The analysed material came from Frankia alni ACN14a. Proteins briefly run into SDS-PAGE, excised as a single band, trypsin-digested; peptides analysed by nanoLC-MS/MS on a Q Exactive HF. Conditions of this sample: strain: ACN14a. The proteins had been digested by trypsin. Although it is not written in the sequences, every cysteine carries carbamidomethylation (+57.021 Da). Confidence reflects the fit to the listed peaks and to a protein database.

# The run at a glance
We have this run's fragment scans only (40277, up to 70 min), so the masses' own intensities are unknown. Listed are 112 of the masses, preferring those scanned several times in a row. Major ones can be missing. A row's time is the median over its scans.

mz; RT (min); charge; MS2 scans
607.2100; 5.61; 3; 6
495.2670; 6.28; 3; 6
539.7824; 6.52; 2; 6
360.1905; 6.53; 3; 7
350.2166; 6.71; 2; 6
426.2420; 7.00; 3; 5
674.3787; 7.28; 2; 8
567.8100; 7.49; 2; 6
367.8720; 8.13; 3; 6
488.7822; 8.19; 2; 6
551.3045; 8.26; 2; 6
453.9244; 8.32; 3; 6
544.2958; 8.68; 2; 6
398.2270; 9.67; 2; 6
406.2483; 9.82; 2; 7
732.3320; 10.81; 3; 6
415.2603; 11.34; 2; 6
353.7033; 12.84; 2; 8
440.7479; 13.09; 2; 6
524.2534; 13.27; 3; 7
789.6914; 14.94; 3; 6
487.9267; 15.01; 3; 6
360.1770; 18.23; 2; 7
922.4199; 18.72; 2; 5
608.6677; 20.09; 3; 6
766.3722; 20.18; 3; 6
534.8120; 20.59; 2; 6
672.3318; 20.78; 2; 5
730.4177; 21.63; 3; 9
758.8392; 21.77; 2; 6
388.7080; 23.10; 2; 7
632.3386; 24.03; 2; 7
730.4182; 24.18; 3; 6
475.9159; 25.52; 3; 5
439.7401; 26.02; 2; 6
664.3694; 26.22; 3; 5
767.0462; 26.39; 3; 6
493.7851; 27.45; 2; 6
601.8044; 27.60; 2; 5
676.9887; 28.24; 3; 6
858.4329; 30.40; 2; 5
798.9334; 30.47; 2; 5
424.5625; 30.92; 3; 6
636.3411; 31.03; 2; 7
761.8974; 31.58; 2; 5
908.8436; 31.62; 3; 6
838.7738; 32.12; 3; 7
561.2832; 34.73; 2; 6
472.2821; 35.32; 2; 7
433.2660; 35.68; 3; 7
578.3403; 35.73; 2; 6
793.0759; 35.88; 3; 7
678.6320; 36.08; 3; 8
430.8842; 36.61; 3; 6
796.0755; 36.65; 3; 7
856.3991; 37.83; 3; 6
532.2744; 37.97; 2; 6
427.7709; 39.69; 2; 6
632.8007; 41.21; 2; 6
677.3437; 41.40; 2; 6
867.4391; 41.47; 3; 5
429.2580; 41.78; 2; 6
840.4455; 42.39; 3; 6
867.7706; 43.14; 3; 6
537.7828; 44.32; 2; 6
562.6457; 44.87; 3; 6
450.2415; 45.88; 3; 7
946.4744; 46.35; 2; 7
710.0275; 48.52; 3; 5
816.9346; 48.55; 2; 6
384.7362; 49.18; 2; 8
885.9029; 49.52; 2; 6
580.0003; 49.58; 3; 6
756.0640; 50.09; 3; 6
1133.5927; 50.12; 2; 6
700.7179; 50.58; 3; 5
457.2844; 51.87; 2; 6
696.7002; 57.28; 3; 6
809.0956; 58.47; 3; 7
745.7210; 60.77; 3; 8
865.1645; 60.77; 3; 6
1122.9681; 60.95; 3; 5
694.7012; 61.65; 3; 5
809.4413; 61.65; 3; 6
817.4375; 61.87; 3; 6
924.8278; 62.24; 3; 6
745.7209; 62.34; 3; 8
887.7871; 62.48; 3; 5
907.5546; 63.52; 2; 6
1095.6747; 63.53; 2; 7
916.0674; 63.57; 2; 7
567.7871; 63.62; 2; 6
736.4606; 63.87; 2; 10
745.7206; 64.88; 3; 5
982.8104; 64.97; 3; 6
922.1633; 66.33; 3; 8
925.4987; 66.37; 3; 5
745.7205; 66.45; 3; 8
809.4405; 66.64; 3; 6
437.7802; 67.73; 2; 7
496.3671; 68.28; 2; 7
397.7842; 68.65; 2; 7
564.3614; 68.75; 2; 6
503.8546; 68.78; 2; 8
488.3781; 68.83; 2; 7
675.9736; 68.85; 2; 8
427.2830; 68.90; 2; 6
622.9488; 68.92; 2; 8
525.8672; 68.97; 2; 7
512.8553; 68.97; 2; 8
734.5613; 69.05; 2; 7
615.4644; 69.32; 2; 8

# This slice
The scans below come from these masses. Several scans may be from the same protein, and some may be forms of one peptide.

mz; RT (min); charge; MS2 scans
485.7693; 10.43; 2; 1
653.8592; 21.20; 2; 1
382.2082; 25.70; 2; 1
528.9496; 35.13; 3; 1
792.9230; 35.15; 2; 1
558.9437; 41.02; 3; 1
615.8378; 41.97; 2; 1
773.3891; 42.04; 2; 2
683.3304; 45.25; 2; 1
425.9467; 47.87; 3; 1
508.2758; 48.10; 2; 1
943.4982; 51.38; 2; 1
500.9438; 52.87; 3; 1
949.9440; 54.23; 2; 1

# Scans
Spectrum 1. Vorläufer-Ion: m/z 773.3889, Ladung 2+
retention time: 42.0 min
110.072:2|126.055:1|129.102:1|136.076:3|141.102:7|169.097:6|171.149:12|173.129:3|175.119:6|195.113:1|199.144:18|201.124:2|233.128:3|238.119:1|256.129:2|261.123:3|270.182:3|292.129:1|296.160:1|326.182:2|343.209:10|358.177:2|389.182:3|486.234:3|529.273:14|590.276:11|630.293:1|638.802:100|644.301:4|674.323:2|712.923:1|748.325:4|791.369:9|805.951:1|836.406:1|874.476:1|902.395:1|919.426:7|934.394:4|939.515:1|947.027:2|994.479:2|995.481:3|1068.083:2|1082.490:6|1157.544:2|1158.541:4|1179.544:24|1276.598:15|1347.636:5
Putative peptide: VVAPPYQFDGEPAR, confident
Source protein: Formyl-CoA transferase (FRAAL3596, Q0RJS2)
Assignments:
  638.802 y11²⁺
  1179.544 y10
  199.144 b2
  1276.598 y11
  529.273 y5
  171.149 a2
  590.276 y10²⁺
  343.209 y3
  791.369 y7
  141.102 int. AP-CO
  919.426 y8
  1082.490 y9
  169.097 int. AP
  175.119 y1
  1347.636 y12
  644.301 y6
  270.182 b3
  233.128 int. PY-CO
  136.076 immonium Y
  486.234 int. PPYQ
  261.123 int. PY
  389.182 int. PYQ
  358.177 int. PPY
  674.323 y12²⁺
  326.182 y3-NH3
  902.395 y8-NH3
  630.293 y11-NH3²⁺
  292.129 int. YQ
  195.113 int. PP

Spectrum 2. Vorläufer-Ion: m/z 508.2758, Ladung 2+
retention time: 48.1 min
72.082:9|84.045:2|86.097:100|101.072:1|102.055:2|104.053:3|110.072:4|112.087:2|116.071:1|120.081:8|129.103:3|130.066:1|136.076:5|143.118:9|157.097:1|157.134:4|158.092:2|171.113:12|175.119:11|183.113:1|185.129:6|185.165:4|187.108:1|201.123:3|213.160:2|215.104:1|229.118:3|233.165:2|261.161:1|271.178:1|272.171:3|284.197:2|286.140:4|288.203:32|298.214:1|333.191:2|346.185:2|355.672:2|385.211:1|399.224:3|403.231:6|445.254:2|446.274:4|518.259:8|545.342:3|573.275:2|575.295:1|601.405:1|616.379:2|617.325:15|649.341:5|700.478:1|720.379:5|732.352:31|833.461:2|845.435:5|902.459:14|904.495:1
Putative peptide: LGIDVDDLR, confident
Source protein: Formyl-CoA transferase (FRAAL3596, Q0RJS2)
Assignments:
  86.097 immonium L/I
  288.203 y2
  732.352 y6
  617.325 y5
  902.459 y8
  171.113 b2
  175.119 y1
  143.118 a2
  72.082 immonium V
  518.259 y4
  403.231 y3
  845.435 y7
  286.140 int. GID
  229.118 int. ID
  399.224 b4
  201.123 int. ID-CO
  158.092 y1-NH3
  112.087 immonium R-NH3
  284.197 b3
  187.108 int. DV-CO
  271.178 y2-NH3
  385.211 int. GIDV
  215.104 int. DV

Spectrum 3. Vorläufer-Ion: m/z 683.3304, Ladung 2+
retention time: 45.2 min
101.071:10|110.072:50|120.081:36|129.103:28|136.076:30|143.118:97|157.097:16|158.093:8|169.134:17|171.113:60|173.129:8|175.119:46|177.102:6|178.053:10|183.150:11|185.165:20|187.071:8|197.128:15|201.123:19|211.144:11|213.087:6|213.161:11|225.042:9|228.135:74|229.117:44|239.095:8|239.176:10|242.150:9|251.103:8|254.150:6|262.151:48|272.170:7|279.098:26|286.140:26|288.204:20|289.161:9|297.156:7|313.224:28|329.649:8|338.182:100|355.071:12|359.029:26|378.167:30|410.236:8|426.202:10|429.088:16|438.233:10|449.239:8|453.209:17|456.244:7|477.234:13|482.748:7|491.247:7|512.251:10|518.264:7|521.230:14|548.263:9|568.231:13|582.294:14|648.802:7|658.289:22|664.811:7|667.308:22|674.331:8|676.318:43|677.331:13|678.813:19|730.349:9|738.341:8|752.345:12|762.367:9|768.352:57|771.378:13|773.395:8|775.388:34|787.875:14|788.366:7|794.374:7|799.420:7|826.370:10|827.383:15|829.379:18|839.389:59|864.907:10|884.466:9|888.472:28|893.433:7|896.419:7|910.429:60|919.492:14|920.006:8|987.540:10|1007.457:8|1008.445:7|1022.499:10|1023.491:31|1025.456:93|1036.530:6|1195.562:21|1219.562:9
Putative peptide: GLGLDAATVDDYR, probable
Source protein: Formyl-CoA transferase (FRAAL3596, Q0RJS2)
Assignments:
  338.182 y2
  143.118 a2
  1025.456 y9
  228.135 b3
  910.429 y8
  171.113 b2
  839.389 y7
  768.352 y6
  175.119 y1
  229.117 int. LD
  136.076 immonium Y
  279.098 int. DY
  286.140 int. GLD
  667.308 y5
  1195.562 y11
  201.123 int. TV
  453.209 y3
  438.233 b5-H2O
  173.129 int. TV-CO
  251.103 int. DY-CO
  674.331 precursor-H2O²⁺
  158.093 y1-NH3
  187.071 int. DA
  456.244 b5

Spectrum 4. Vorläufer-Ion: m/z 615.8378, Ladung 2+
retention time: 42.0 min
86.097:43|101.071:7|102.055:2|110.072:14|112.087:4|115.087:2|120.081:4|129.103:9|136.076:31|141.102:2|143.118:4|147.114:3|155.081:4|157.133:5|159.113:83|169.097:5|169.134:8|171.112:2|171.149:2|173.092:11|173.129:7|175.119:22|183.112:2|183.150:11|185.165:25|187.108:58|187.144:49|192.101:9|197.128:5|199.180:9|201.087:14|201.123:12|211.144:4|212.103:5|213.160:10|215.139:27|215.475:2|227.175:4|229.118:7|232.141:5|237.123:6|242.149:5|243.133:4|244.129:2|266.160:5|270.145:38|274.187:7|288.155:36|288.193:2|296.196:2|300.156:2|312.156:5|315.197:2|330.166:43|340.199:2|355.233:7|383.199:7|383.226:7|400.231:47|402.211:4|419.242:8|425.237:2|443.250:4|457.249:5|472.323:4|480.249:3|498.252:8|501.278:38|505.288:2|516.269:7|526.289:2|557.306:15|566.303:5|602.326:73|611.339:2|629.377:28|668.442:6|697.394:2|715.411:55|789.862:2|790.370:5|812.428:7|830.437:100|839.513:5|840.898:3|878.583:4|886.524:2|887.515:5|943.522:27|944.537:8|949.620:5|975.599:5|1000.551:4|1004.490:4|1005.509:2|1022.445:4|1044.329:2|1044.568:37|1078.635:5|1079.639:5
Putative peptide: SVTLDLTTPAGR, confident
Source protein: Formyl-CoA transferase (FRAAL3596, Q0RJS2)
Assignments:
  830.437 y8
  159.113 a2
  602.326 y6
  187.108 b2
  715.411 y7
  187.144 int. TL-CO
  400.231 y4
  330.166 int. TLD
  86.097 immonium L/I
  501.278 y5
  270.145 b3-H2O
  1044.568 y10
  288.155 b3
  943.522 y9
  215.139 int. TL
  175.119 y1
  201.123 int. VT
  498.252 b5-H2O
  173.129 int. VT-CO
  383.226 b4-H2O
  812.428 y8-H2O
  229.118 int. LD
  516.269 b5
  197.128 int. TL-H2O
  169.097 b2-H2O
  312.156 int. TLD-H2O
  232.141 y2
  112.087 immonium R-NH3
  443.250 int. TLDL
  697.394 y7-H2O
  611.339 b6-H2O
  300.156 int. TTP
  183.112 int. VT-H2O

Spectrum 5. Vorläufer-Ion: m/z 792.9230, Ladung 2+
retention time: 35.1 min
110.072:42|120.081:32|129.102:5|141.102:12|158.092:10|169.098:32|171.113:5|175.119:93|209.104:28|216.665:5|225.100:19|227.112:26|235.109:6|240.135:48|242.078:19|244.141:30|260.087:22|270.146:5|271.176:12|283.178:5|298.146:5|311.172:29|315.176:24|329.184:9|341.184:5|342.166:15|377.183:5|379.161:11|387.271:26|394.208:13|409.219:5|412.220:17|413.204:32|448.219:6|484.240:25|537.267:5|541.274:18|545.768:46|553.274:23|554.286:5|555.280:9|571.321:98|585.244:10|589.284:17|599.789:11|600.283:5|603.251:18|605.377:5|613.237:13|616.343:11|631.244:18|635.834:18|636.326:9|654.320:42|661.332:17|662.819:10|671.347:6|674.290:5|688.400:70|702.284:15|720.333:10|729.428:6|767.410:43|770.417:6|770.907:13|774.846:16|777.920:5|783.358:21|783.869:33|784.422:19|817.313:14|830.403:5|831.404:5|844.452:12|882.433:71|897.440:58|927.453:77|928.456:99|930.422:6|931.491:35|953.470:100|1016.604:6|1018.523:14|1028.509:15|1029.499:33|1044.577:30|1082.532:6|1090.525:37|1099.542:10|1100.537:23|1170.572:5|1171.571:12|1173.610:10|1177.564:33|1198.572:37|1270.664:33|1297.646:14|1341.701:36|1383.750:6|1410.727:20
Putative peptide: SRAPELGADTAEVLR, confident
Source protein: Formyl-CoA transferase (FRAAL3596, Q0RJS2)
Assignments:
  175.119 y1
  688.400 y6
  897.440 b9
  1198.572 b12
  1341.701 y13
  931.491 y9
  1270.664 y12
  1044.577 y10
  244.141 b2
  387.271 y3
  227.112 b2-NH3
  315.176 b3
  1410.727 b14
  635.834 y12²⁺
  541.274 b5
  1297.646 b13
  271.176 y2-NH3
  599.789 b12²⁺
  158.092 y1-NH3
  1173.610 y11
  671.347 y13²⁺
  1170.572 a12
Likely interfering peptide: GSDFSHADLTGSSFR (2+), giving b3 260.087, y3 409.219, y5 553.274, b6 631.244, y6 654.320, b7 702.284, y7 767.410, b8 817.313, y8 882.433, y9 953.470, y10 1090.525, y11 1177.564

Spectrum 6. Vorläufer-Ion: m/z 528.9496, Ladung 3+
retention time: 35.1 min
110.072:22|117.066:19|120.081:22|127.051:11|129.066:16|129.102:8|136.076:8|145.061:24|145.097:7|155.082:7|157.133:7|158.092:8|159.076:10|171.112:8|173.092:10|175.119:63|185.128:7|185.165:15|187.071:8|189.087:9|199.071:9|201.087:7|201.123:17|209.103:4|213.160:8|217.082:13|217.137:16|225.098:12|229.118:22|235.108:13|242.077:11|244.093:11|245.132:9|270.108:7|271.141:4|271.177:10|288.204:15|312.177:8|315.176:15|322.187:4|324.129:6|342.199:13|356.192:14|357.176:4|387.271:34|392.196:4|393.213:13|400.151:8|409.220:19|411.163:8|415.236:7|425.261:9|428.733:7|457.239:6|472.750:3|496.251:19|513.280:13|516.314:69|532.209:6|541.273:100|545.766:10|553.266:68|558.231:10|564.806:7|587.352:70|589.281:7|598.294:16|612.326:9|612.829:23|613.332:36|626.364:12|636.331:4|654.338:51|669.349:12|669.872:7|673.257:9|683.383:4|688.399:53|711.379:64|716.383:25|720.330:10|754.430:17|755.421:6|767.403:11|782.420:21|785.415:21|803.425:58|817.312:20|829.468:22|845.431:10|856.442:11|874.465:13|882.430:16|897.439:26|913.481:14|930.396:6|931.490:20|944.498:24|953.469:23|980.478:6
The same neutral mass as scan 5, at another charge and at about the same time. The peaks in common include that scan's b3, b5, b9, y1, y3, y6 and y9.
Putative peptide: SRAPELGADTAEVLR, confident
Source protein: Formyl-CoA transferase (FRAAL3596, Q0RJS2)
Assignments:
  541.273 b5
  587.352 y5
  516.314 y4
  711.379 b7
  175.119 y1
  803.425 y7
  688.399 y6
  387.271 y3
  897.439 b9
  229.118 int. EV
  782.420 b8
  785.415 y7-H2O
  931.490 y9
  201.123 int. EV-CO
  129.066 int. GA
  288.204 y2
  315.176 b3
  185.165 int. VL-CO
  913.481 y9-H2O
  356.192 b7²⁺
  513.280 a5
  393.213 y7-H2O²⁺
  874.465 y8
  217.082 int. DT
  244.093 int. GAD
  159.076 int. AD-CO
  271.177 y2-NH3
  173.092 int. TA
  199.071 int. DT-H2O
  189.087 int. DT-CO
  158.092 b3²⁺
  171.112 int. LG
  187.071 int. AD
  213.160 int. VL
  145.097 int. TA-CO
  428.733 y8-H2O²⁺
  155.082 int. TA-H2O
  201.087 int. AE
  980.478 b10-H2O
  457.239 y9-H2O²⁺
  683.383 a7
  357.176 int. LGAD
  271.141 b5²⁺
Likely interfering peptide: GSDFSHADLTGSSFR (3+), giving b2 145.061, y2 322.187, y3 409.220, y4 496.251, y7 767.403, b8 817.312, y8 882.430, b9 930.396, y9 953.469

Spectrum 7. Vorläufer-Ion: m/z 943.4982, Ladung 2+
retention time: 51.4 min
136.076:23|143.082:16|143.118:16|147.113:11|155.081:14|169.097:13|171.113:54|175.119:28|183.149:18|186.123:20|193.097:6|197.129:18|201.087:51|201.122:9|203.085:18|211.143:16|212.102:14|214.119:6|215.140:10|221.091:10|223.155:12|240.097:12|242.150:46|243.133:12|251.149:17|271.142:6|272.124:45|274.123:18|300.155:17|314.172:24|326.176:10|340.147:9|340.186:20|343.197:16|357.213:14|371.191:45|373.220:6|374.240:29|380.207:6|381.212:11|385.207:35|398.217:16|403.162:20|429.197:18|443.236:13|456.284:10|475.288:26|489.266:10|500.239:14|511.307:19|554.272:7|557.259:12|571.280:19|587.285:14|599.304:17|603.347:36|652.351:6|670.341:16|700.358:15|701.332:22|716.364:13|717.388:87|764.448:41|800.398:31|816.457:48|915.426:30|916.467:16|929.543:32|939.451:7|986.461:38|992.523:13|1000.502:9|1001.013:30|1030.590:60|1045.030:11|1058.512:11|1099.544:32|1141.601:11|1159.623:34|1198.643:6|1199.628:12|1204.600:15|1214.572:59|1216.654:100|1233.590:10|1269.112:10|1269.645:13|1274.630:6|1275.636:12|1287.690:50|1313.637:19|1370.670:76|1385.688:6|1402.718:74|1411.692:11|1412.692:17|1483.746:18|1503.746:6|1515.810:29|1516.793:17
Putative peptide: VAAELDAGETLVNGATNLK, confident
Source protein: Aldehyde dehydrogenase (Aldehyde dehydrogenase [NAD+]) (FRAAL2896, Q0RLR4)
Assignments:
  1216.654 y12
  717.388 y7
  1402.718 y14
  1030.590 y10
  171.113 b2
  201.087 int. AE
  1287.690 y13
  816.457 y8
  242.150 b3
  371.191 b4
  272.124 int. AAE
  603.347 y6
  385.207 int. AAEL
  1159.623 y11
  929.543 y9
  374.240 y3
  1515.810 y15
  475.288 y4
  314.172 int. AEL
  186.123 int. VN-CO
  197.129 int. TL-H2O
  429.197 int. AELD
  599.304 b6
  300.155 int. LDA
  343.197 a4
  143.118 a2
  143.082 int. AA
  670.341 b7
  700.358 y7-NH3
  357.213 y3-NH3
  243.133 int. EL
  1199.628 y12-NH3
  147.113 y1
  215.140 int. TL
  939.451 b10-H2O
  1198.643 y12-H2O
  214.119 int. VN
  1385.688 y14-NH3
  271.142 int. VNG

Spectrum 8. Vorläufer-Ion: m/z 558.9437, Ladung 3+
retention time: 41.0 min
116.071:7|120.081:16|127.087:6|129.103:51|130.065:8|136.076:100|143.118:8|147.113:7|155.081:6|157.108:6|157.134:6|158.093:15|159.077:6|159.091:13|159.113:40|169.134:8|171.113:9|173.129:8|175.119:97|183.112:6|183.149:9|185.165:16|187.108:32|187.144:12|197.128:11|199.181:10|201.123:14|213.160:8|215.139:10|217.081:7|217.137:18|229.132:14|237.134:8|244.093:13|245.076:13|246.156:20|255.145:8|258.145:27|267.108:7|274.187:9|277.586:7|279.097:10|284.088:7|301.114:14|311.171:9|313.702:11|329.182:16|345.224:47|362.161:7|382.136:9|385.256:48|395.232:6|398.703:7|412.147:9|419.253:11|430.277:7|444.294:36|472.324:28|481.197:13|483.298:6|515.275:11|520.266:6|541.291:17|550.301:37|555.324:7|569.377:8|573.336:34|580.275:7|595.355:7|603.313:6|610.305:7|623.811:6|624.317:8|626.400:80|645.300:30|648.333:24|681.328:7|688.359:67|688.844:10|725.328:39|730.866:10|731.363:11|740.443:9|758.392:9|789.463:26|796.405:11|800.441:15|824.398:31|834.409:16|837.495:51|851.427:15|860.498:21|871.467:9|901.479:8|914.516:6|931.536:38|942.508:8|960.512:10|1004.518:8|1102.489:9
Putative peptide: MIVHEDVYDEVVAR, confident
Source protein: Aldehyde dehydrogenase (Aldehyde dehydrogenase [NAD+]) (FRAAL2896, Q0RLR4)
Assignments:
  136.076 immonium Y
  175.119 y1
  688.359 y6
  345.224 y3
  725.328 b6
  444.294 y4
  573.336 y5
  824.398 b7
  246.156 y2
  217.137 a2
  851.427 y7
  158.093 y1-NH3
  229.132 y2-NH3
  796.405 a7
  382.136 int. HED
  1102.489 b9
  555.324 y5-H2O
  610.305 b5
  157.108 y1-H2O
Likely interfering peptide: SVAAYPVAALR (2+), giving b2 187.108, b3 258.145, b4 329.182, y4 430.277, y6 626.400, y7 789.463, y8 860.498, y9 931.536

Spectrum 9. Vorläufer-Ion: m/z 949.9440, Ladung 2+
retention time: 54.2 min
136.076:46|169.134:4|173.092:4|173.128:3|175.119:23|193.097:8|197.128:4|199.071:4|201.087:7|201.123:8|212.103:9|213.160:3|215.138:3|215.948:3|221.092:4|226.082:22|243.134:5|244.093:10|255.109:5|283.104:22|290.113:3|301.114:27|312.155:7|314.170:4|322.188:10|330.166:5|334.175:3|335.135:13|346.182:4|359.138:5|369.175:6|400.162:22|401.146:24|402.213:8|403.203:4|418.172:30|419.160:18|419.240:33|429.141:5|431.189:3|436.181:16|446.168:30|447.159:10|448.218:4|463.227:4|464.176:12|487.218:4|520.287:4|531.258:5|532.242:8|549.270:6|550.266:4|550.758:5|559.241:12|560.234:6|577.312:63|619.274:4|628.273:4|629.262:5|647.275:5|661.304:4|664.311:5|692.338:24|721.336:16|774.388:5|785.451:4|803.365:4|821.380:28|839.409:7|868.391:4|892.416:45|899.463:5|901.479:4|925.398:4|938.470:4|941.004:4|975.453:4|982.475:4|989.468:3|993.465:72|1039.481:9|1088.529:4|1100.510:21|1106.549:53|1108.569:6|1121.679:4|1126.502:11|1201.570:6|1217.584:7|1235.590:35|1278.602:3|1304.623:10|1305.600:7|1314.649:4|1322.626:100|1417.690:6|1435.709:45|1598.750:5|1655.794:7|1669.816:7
Putative peptide: ENGYLSELTAEDGTPFR, confident
Source protein: Formyl-CoA transferase (FRAAL3596, Q0RJS2)
Assignments:
  1322.626 y12
  993.465 y9
  577.312 y5
  1106.549 y10
  136.076 immonium Y
  892.416 y8
  1435.709 y13
  1235.590 y11
  419.240 y3
  446.168 b4-H2O
  821.380 y7
  301.114 b3
  692.338 y6
  175.119 y1
  283.104 b3-H2O
  226.082 b2-H2O
  436.181 a4
  335.135 int. NGY
  464.176 b4
  322.188 y2
  244.093 b2
  1304.623 y12-H2O
  402.213 y3-NH3
  193.097 int. GY-CO
  201.123 int. LS
  312.155 int. LSE-H2O
  1217.584 y11-H2O
  201.087 int. AE
  1655.794 y15
  1305.600 y12-NH3
  1417.690 y13-H2O
  560.234 b5-NH3
  243.134 int. EL
  330.166 int. LSE
  221.092 int. GY
  1088.529 y10-H2O
  448.218 int. NGYL
  975.453 y9-H2O
  173.092 int. TA
  520.287 y4
  803.365 y7-H2O
  197.128 int. LT-H2O
  173.128 int. LS-CO
  989.468 b9-H2O
  215.138 int. LT
  334.175 int. GYL

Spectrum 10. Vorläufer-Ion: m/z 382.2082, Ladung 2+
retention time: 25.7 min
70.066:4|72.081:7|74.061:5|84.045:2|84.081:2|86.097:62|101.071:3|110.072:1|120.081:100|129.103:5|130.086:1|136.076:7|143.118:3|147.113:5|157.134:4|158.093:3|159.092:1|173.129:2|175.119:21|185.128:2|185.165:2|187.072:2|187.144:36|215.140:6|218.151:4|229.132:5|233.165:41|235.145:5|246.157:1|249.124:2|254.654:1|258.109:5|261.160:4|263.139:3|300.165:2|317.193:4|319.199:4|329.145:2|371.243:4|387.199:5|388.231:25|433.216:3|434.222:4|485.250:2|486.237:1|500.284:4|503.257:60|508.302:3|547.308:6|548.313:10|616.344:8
Putative peptide: FLDAAAR, confident
Source protein: Formyl-CoA transferase (FRAAL3596, Q0RJS2)
Assignments:
  120.081 immonium F
  86.097 immonium L/I
  503.257 y5
  233.165 a2
  388.231 y4
  175.119 y1
  616.344 y6
  229.132 y2-NH3
  258.109 int. DAA
  261.160 b2
  317.193 y3
  158.093 y1-NH3
  300.165 y3-NH3
  485.250 y5-H2O
  329.145 int. DAAA
  187.072 int. DA
  246.157 y2

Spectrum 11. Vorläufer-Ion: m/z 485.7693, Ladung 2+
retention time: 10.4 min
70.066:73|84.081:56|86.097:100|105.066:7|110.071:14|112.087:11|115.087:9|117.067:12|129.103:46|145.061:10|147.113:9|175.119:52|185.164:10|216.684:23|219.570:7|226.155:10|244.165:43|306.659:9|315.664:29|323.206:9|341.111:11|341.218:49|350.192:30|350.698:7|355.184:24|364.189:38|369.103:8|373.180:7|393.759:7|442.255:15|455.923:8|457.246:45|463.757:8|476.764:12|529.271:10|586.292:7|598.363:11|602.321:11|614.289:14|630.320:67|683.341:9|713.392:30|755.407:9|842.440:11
Putative peptide: SGIDRTPPK, confident
Source protein: Aldehyde dehydrogenase (Aldehyde dehydrogenase [NAD+]) (FRAAL2896, Q0RLR4)
Assignments:
  86.097 immonium L/I
  70.066 immonium P
  630.320 b6
  84.081 immonium K-NH3
  341.218 y3
  129.103 y1-H2O
  244.165 y2
  364.189 b7²⁺
  713.392 y6
  315.664 b6²⁺
  355.184 b7-H2O²⁺
  442.255 y8²⁺
  117.067 a2
  476.764 precursor-H2O²⁺
  598.363 y5
  112.087 immonium R-NH3
  529.271 b5
  226.155 y2-H2O
  145.061 b2
  323.206 y3-H2O
  306.659 b6-H2O²⁺
  147.113 y1
  373.180 int. DRT

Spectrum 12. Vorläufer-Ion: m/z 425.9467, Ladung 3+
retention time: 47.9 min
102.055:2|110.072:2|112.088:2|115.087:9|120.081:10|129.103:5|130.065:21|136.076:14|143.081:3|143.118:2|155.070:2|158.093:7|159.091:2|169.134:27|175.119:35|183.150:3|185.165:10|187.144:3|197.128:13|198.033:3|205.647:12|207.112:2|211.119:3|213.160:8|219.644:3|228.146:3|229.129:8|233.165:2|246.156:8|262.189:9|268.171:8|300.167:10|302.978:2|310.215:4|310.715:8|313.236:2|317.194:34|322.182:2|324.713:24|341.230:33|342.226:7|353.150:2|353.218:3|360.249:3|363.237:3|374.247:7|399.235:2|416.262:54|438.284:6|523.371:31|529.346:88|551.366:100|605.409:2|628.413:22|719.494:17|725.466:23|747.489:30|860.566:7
Putative peptide: ARLPLPVLVAAR, confident
Source protein: High-affinity branched-chain amino acid transport protein (ABC superfamily, atp_bind) (Partial match) (FRAAL3828, Q0RJ42)
Assignments:
  551.366 b5
  529.346 y5
  416.262 y4
  175.119 y1
  317.194 y3
  341.230 b3
  523.371 a5
  747.489 b7
  169.134 int. PV-CO
  324.713 b6²⁺
  725.466 y7
  628.413 y6
  719.494 a7
  197.128 int. PV
  185.165 int. VL-CO
  300.167 y3-NH3
  115.087 int. AA-CO
  246.156 y2
  229.129 y2-NH3
  213.160 int. VL
  158.093 y1-NH3
  374.247 b7²⁺
  860.566 b8
  438.284 b4
  310.215 int. LPV
  219.644 b4²⁺
  363.237 y7²⁺
  228.146 b2
  143.081 int. AA
  211.119 b2-NH3
  399.235 y4-NH3
  313.236 a3
  112.088 immonium R-NH3

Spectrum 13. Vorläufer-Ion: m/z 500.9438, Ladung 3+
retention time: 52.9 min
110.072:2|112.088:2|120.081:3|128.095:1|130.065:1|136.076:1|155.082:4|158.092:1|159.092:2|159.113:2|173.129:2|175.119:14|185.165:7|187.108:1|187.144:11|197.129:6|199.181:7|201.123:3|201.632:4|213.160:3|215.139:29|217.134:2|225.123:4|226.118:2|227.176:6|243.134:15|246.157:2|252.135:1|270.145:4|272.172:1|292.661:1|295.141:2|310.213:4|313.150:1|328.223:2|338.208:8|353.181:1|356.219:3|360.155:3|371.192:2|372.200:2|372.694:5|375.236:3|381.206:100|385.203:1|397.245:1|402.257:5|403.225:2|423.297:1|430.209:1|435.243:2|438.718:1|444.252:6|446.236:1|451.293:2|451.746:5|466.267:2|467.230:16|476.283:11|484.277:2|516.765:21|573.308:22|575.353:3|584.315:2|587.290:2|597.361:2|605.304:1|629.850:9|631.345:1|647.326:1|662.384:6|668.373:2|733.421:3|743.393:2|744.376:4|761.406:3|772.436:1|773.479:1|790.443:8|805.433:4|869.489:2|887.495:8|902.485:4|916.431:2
Putative peptide: ELILVGDPFDARR, confident
Source protein: Enoyl CoA dehydratase/isomerase (FRAAL2442, Q0RN05)
Assignments:
  381.206 y6²⁺
  215.139 a2
  573.308 y10²⁺
  516.765 y9²⁺
  467.230 y8²⁺
  243.134 b2
  175.119 y1
  629.850 y11²⁺
  338.208 b3-H2O
  199.181 int. LI-CO
  185.165 int. LV-CO
  227.176 int. LI
  402.257 y3
  372.694 y6-NH3²⁺
  201.632 y3²⁺
  225.123 b2-H2O
  744.376 y6-NH3
  356.219 b3
  761.406 y6
  360.155 int. DPF
  213.160 int. LV
  120.081 immonium F
  451.293 b4-H2O
  587.290 int. PFDAR
  743.393 y6-H2O
  916.431 y8-NH3
  372.200 y6-H2O²⁺
  328.223 a3
  112.088 immonium R-NH3
  438.718 y7²⁺
  158.092 y1-NH3
  647.326 y5-NH3
  430.209 y7-NH3²⁺
Likely interfering peptide: TLLSSIPGASVTSIR (3+), giving y3 375.236, y4 476.283, y5 575.353, y6 662.384, y7 733.421, y8 790.443, y9 887.495

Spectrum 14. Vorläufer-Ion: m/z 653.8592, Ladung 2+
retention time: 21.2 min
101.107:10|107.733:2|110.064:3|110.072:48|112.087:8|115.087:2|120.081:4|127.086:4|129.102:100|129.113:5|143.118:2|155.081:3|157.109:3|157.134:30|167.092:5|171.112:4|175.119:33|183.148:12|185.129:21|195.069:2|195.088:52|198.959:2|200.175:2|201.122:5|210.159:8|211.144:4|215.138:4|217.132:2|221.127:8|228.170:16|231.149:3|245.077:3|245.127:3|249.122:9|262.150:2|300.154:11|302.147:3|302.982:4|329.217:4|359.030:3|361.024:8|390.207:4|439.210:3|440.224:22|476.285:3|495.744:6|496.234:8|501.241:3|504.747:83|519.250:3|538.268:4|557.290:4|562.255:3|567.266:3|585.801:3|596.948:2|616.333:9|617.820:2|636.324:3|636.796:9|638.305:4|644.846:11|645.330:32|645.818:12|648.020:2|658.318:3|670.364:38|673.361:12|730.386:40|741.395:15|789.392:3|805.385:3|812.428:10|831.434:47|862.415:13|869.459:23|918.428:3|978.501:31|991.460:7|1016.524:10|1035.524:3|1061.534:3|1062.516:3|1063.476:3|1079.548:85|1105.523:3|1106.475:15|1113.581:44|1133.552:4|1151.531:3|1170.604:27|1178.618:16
Putative peptide: KVTFTGGPATATR, confident
Source protein: Aldehyde dehydrogenase (Aldehyde dehydrogenase [NAD+]) (FRAAL2896, Q0RLR4)
Assignments:
  1079.548 y11
  831.434 y9
  730.386 y8
  175.119 y1
  978.501 y10
  1178.618 y12
  228.170 b2
  673.361 y7
  644.846 precursor-H2O²⁺
  101.107 a1
  616.333 y6
  112.087 immonium R-NH3
  210.159 b2-H2O
  129.113 immonium R
  120.081 immonium F
  211.144 b2-NH3
  329.217 b3
  1061.534 y11-H2O
  476.285 b4
  157.109 y1-H2O
  1062.516 y11-NH3
  200.175 a2
Likely interfering peptide: ALDEGFREQSR (2+), giving b2 185.129, y2 262.150, b3 300.154, y3 390.207, y4 519.250, b7 789.392, b8 918.428

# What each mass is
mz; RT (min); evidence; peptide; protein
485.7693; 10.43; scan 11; SGIDRTPPK; Aldehyde dehydrogenase (Aldehyde dehydrogenase [NAD+]) (Q0RLR4)
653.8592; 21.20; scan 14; KVTFTGGPATATR; Aldehyde dehydrogenase (Aldehyde dehydrogenase [NAD+]) (Q0RLR4)
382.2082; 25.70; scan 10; FLDAAAR; Formyl-CoA transferase (Q0RJS2)
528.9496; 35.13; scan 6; SRAPELGADTAEVLR; Formyl-CoA transferase (Q0RJS2)
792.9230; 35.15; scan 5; SRAPELGADTAEVLR; Formyl-CoA transferase (Q0RJS2)
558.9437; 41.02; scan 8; MIVHEDVYDEVVAR; Aldehyde dehydrogenase (Aldehyde dehydrogenase [NAD+]) (Q0RLR4)
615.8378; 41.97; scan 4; SVTLDLTTPAGR; Formyl-CoA transferase (Q0RJS2)
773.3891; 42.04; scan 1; VVAPPYQFDGEPAR; Formyl-CoA transferase (Q0RJS2)
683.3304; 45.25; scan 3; GLGLDAATVDDYR; Formyl-CoA transferase (Q0RJS2)
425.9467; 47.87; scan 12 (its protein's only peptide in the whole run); ARLPLPVLVAAR; High-affinity branched-chain amino acid transport protein (ABC superfamily, atp_bind) (Partial match) (Q0RJ42) (rests on one peptide)
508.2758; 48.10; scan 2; LGIDVDDLR; Formyl-CoA transferase (Q0RJS2)
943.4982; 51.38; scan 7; VAAELDAGETLVNGATNLK; Aldehyde dehydrogenase (Aldehyde dehydrogenase [NAD+]) (Q0RLR4)
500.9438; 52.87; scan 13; ELILVGDPFDARR; Enoyl CoA dehydratase/isomerase (Q0RN05)
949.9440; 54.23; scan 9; ENGYLSELTAEDGTPFR; Formyl-CoA transferase (Q0RJS2)

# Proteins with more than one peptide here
- Scans 1, 2, 3, 4, 5, 6, 9 and 10: 7 peptides of Formyl-CoA transferase (FRAAL3596, Q0RJS2). These scans cover residues 79-90, 115-123, 286-292, 343-373 and 376-403 of its 409 residues.
- Scans 7, 8, 11 and 14: 4 peptides of Aldehyde dehydrogenase (Aldehyde dehydrogenase [NAD+]) (FRAAL2896, Q0RLR4). These scans cover residues 2-10, 228-240, 296-309 and 430-448 of its 483 residues.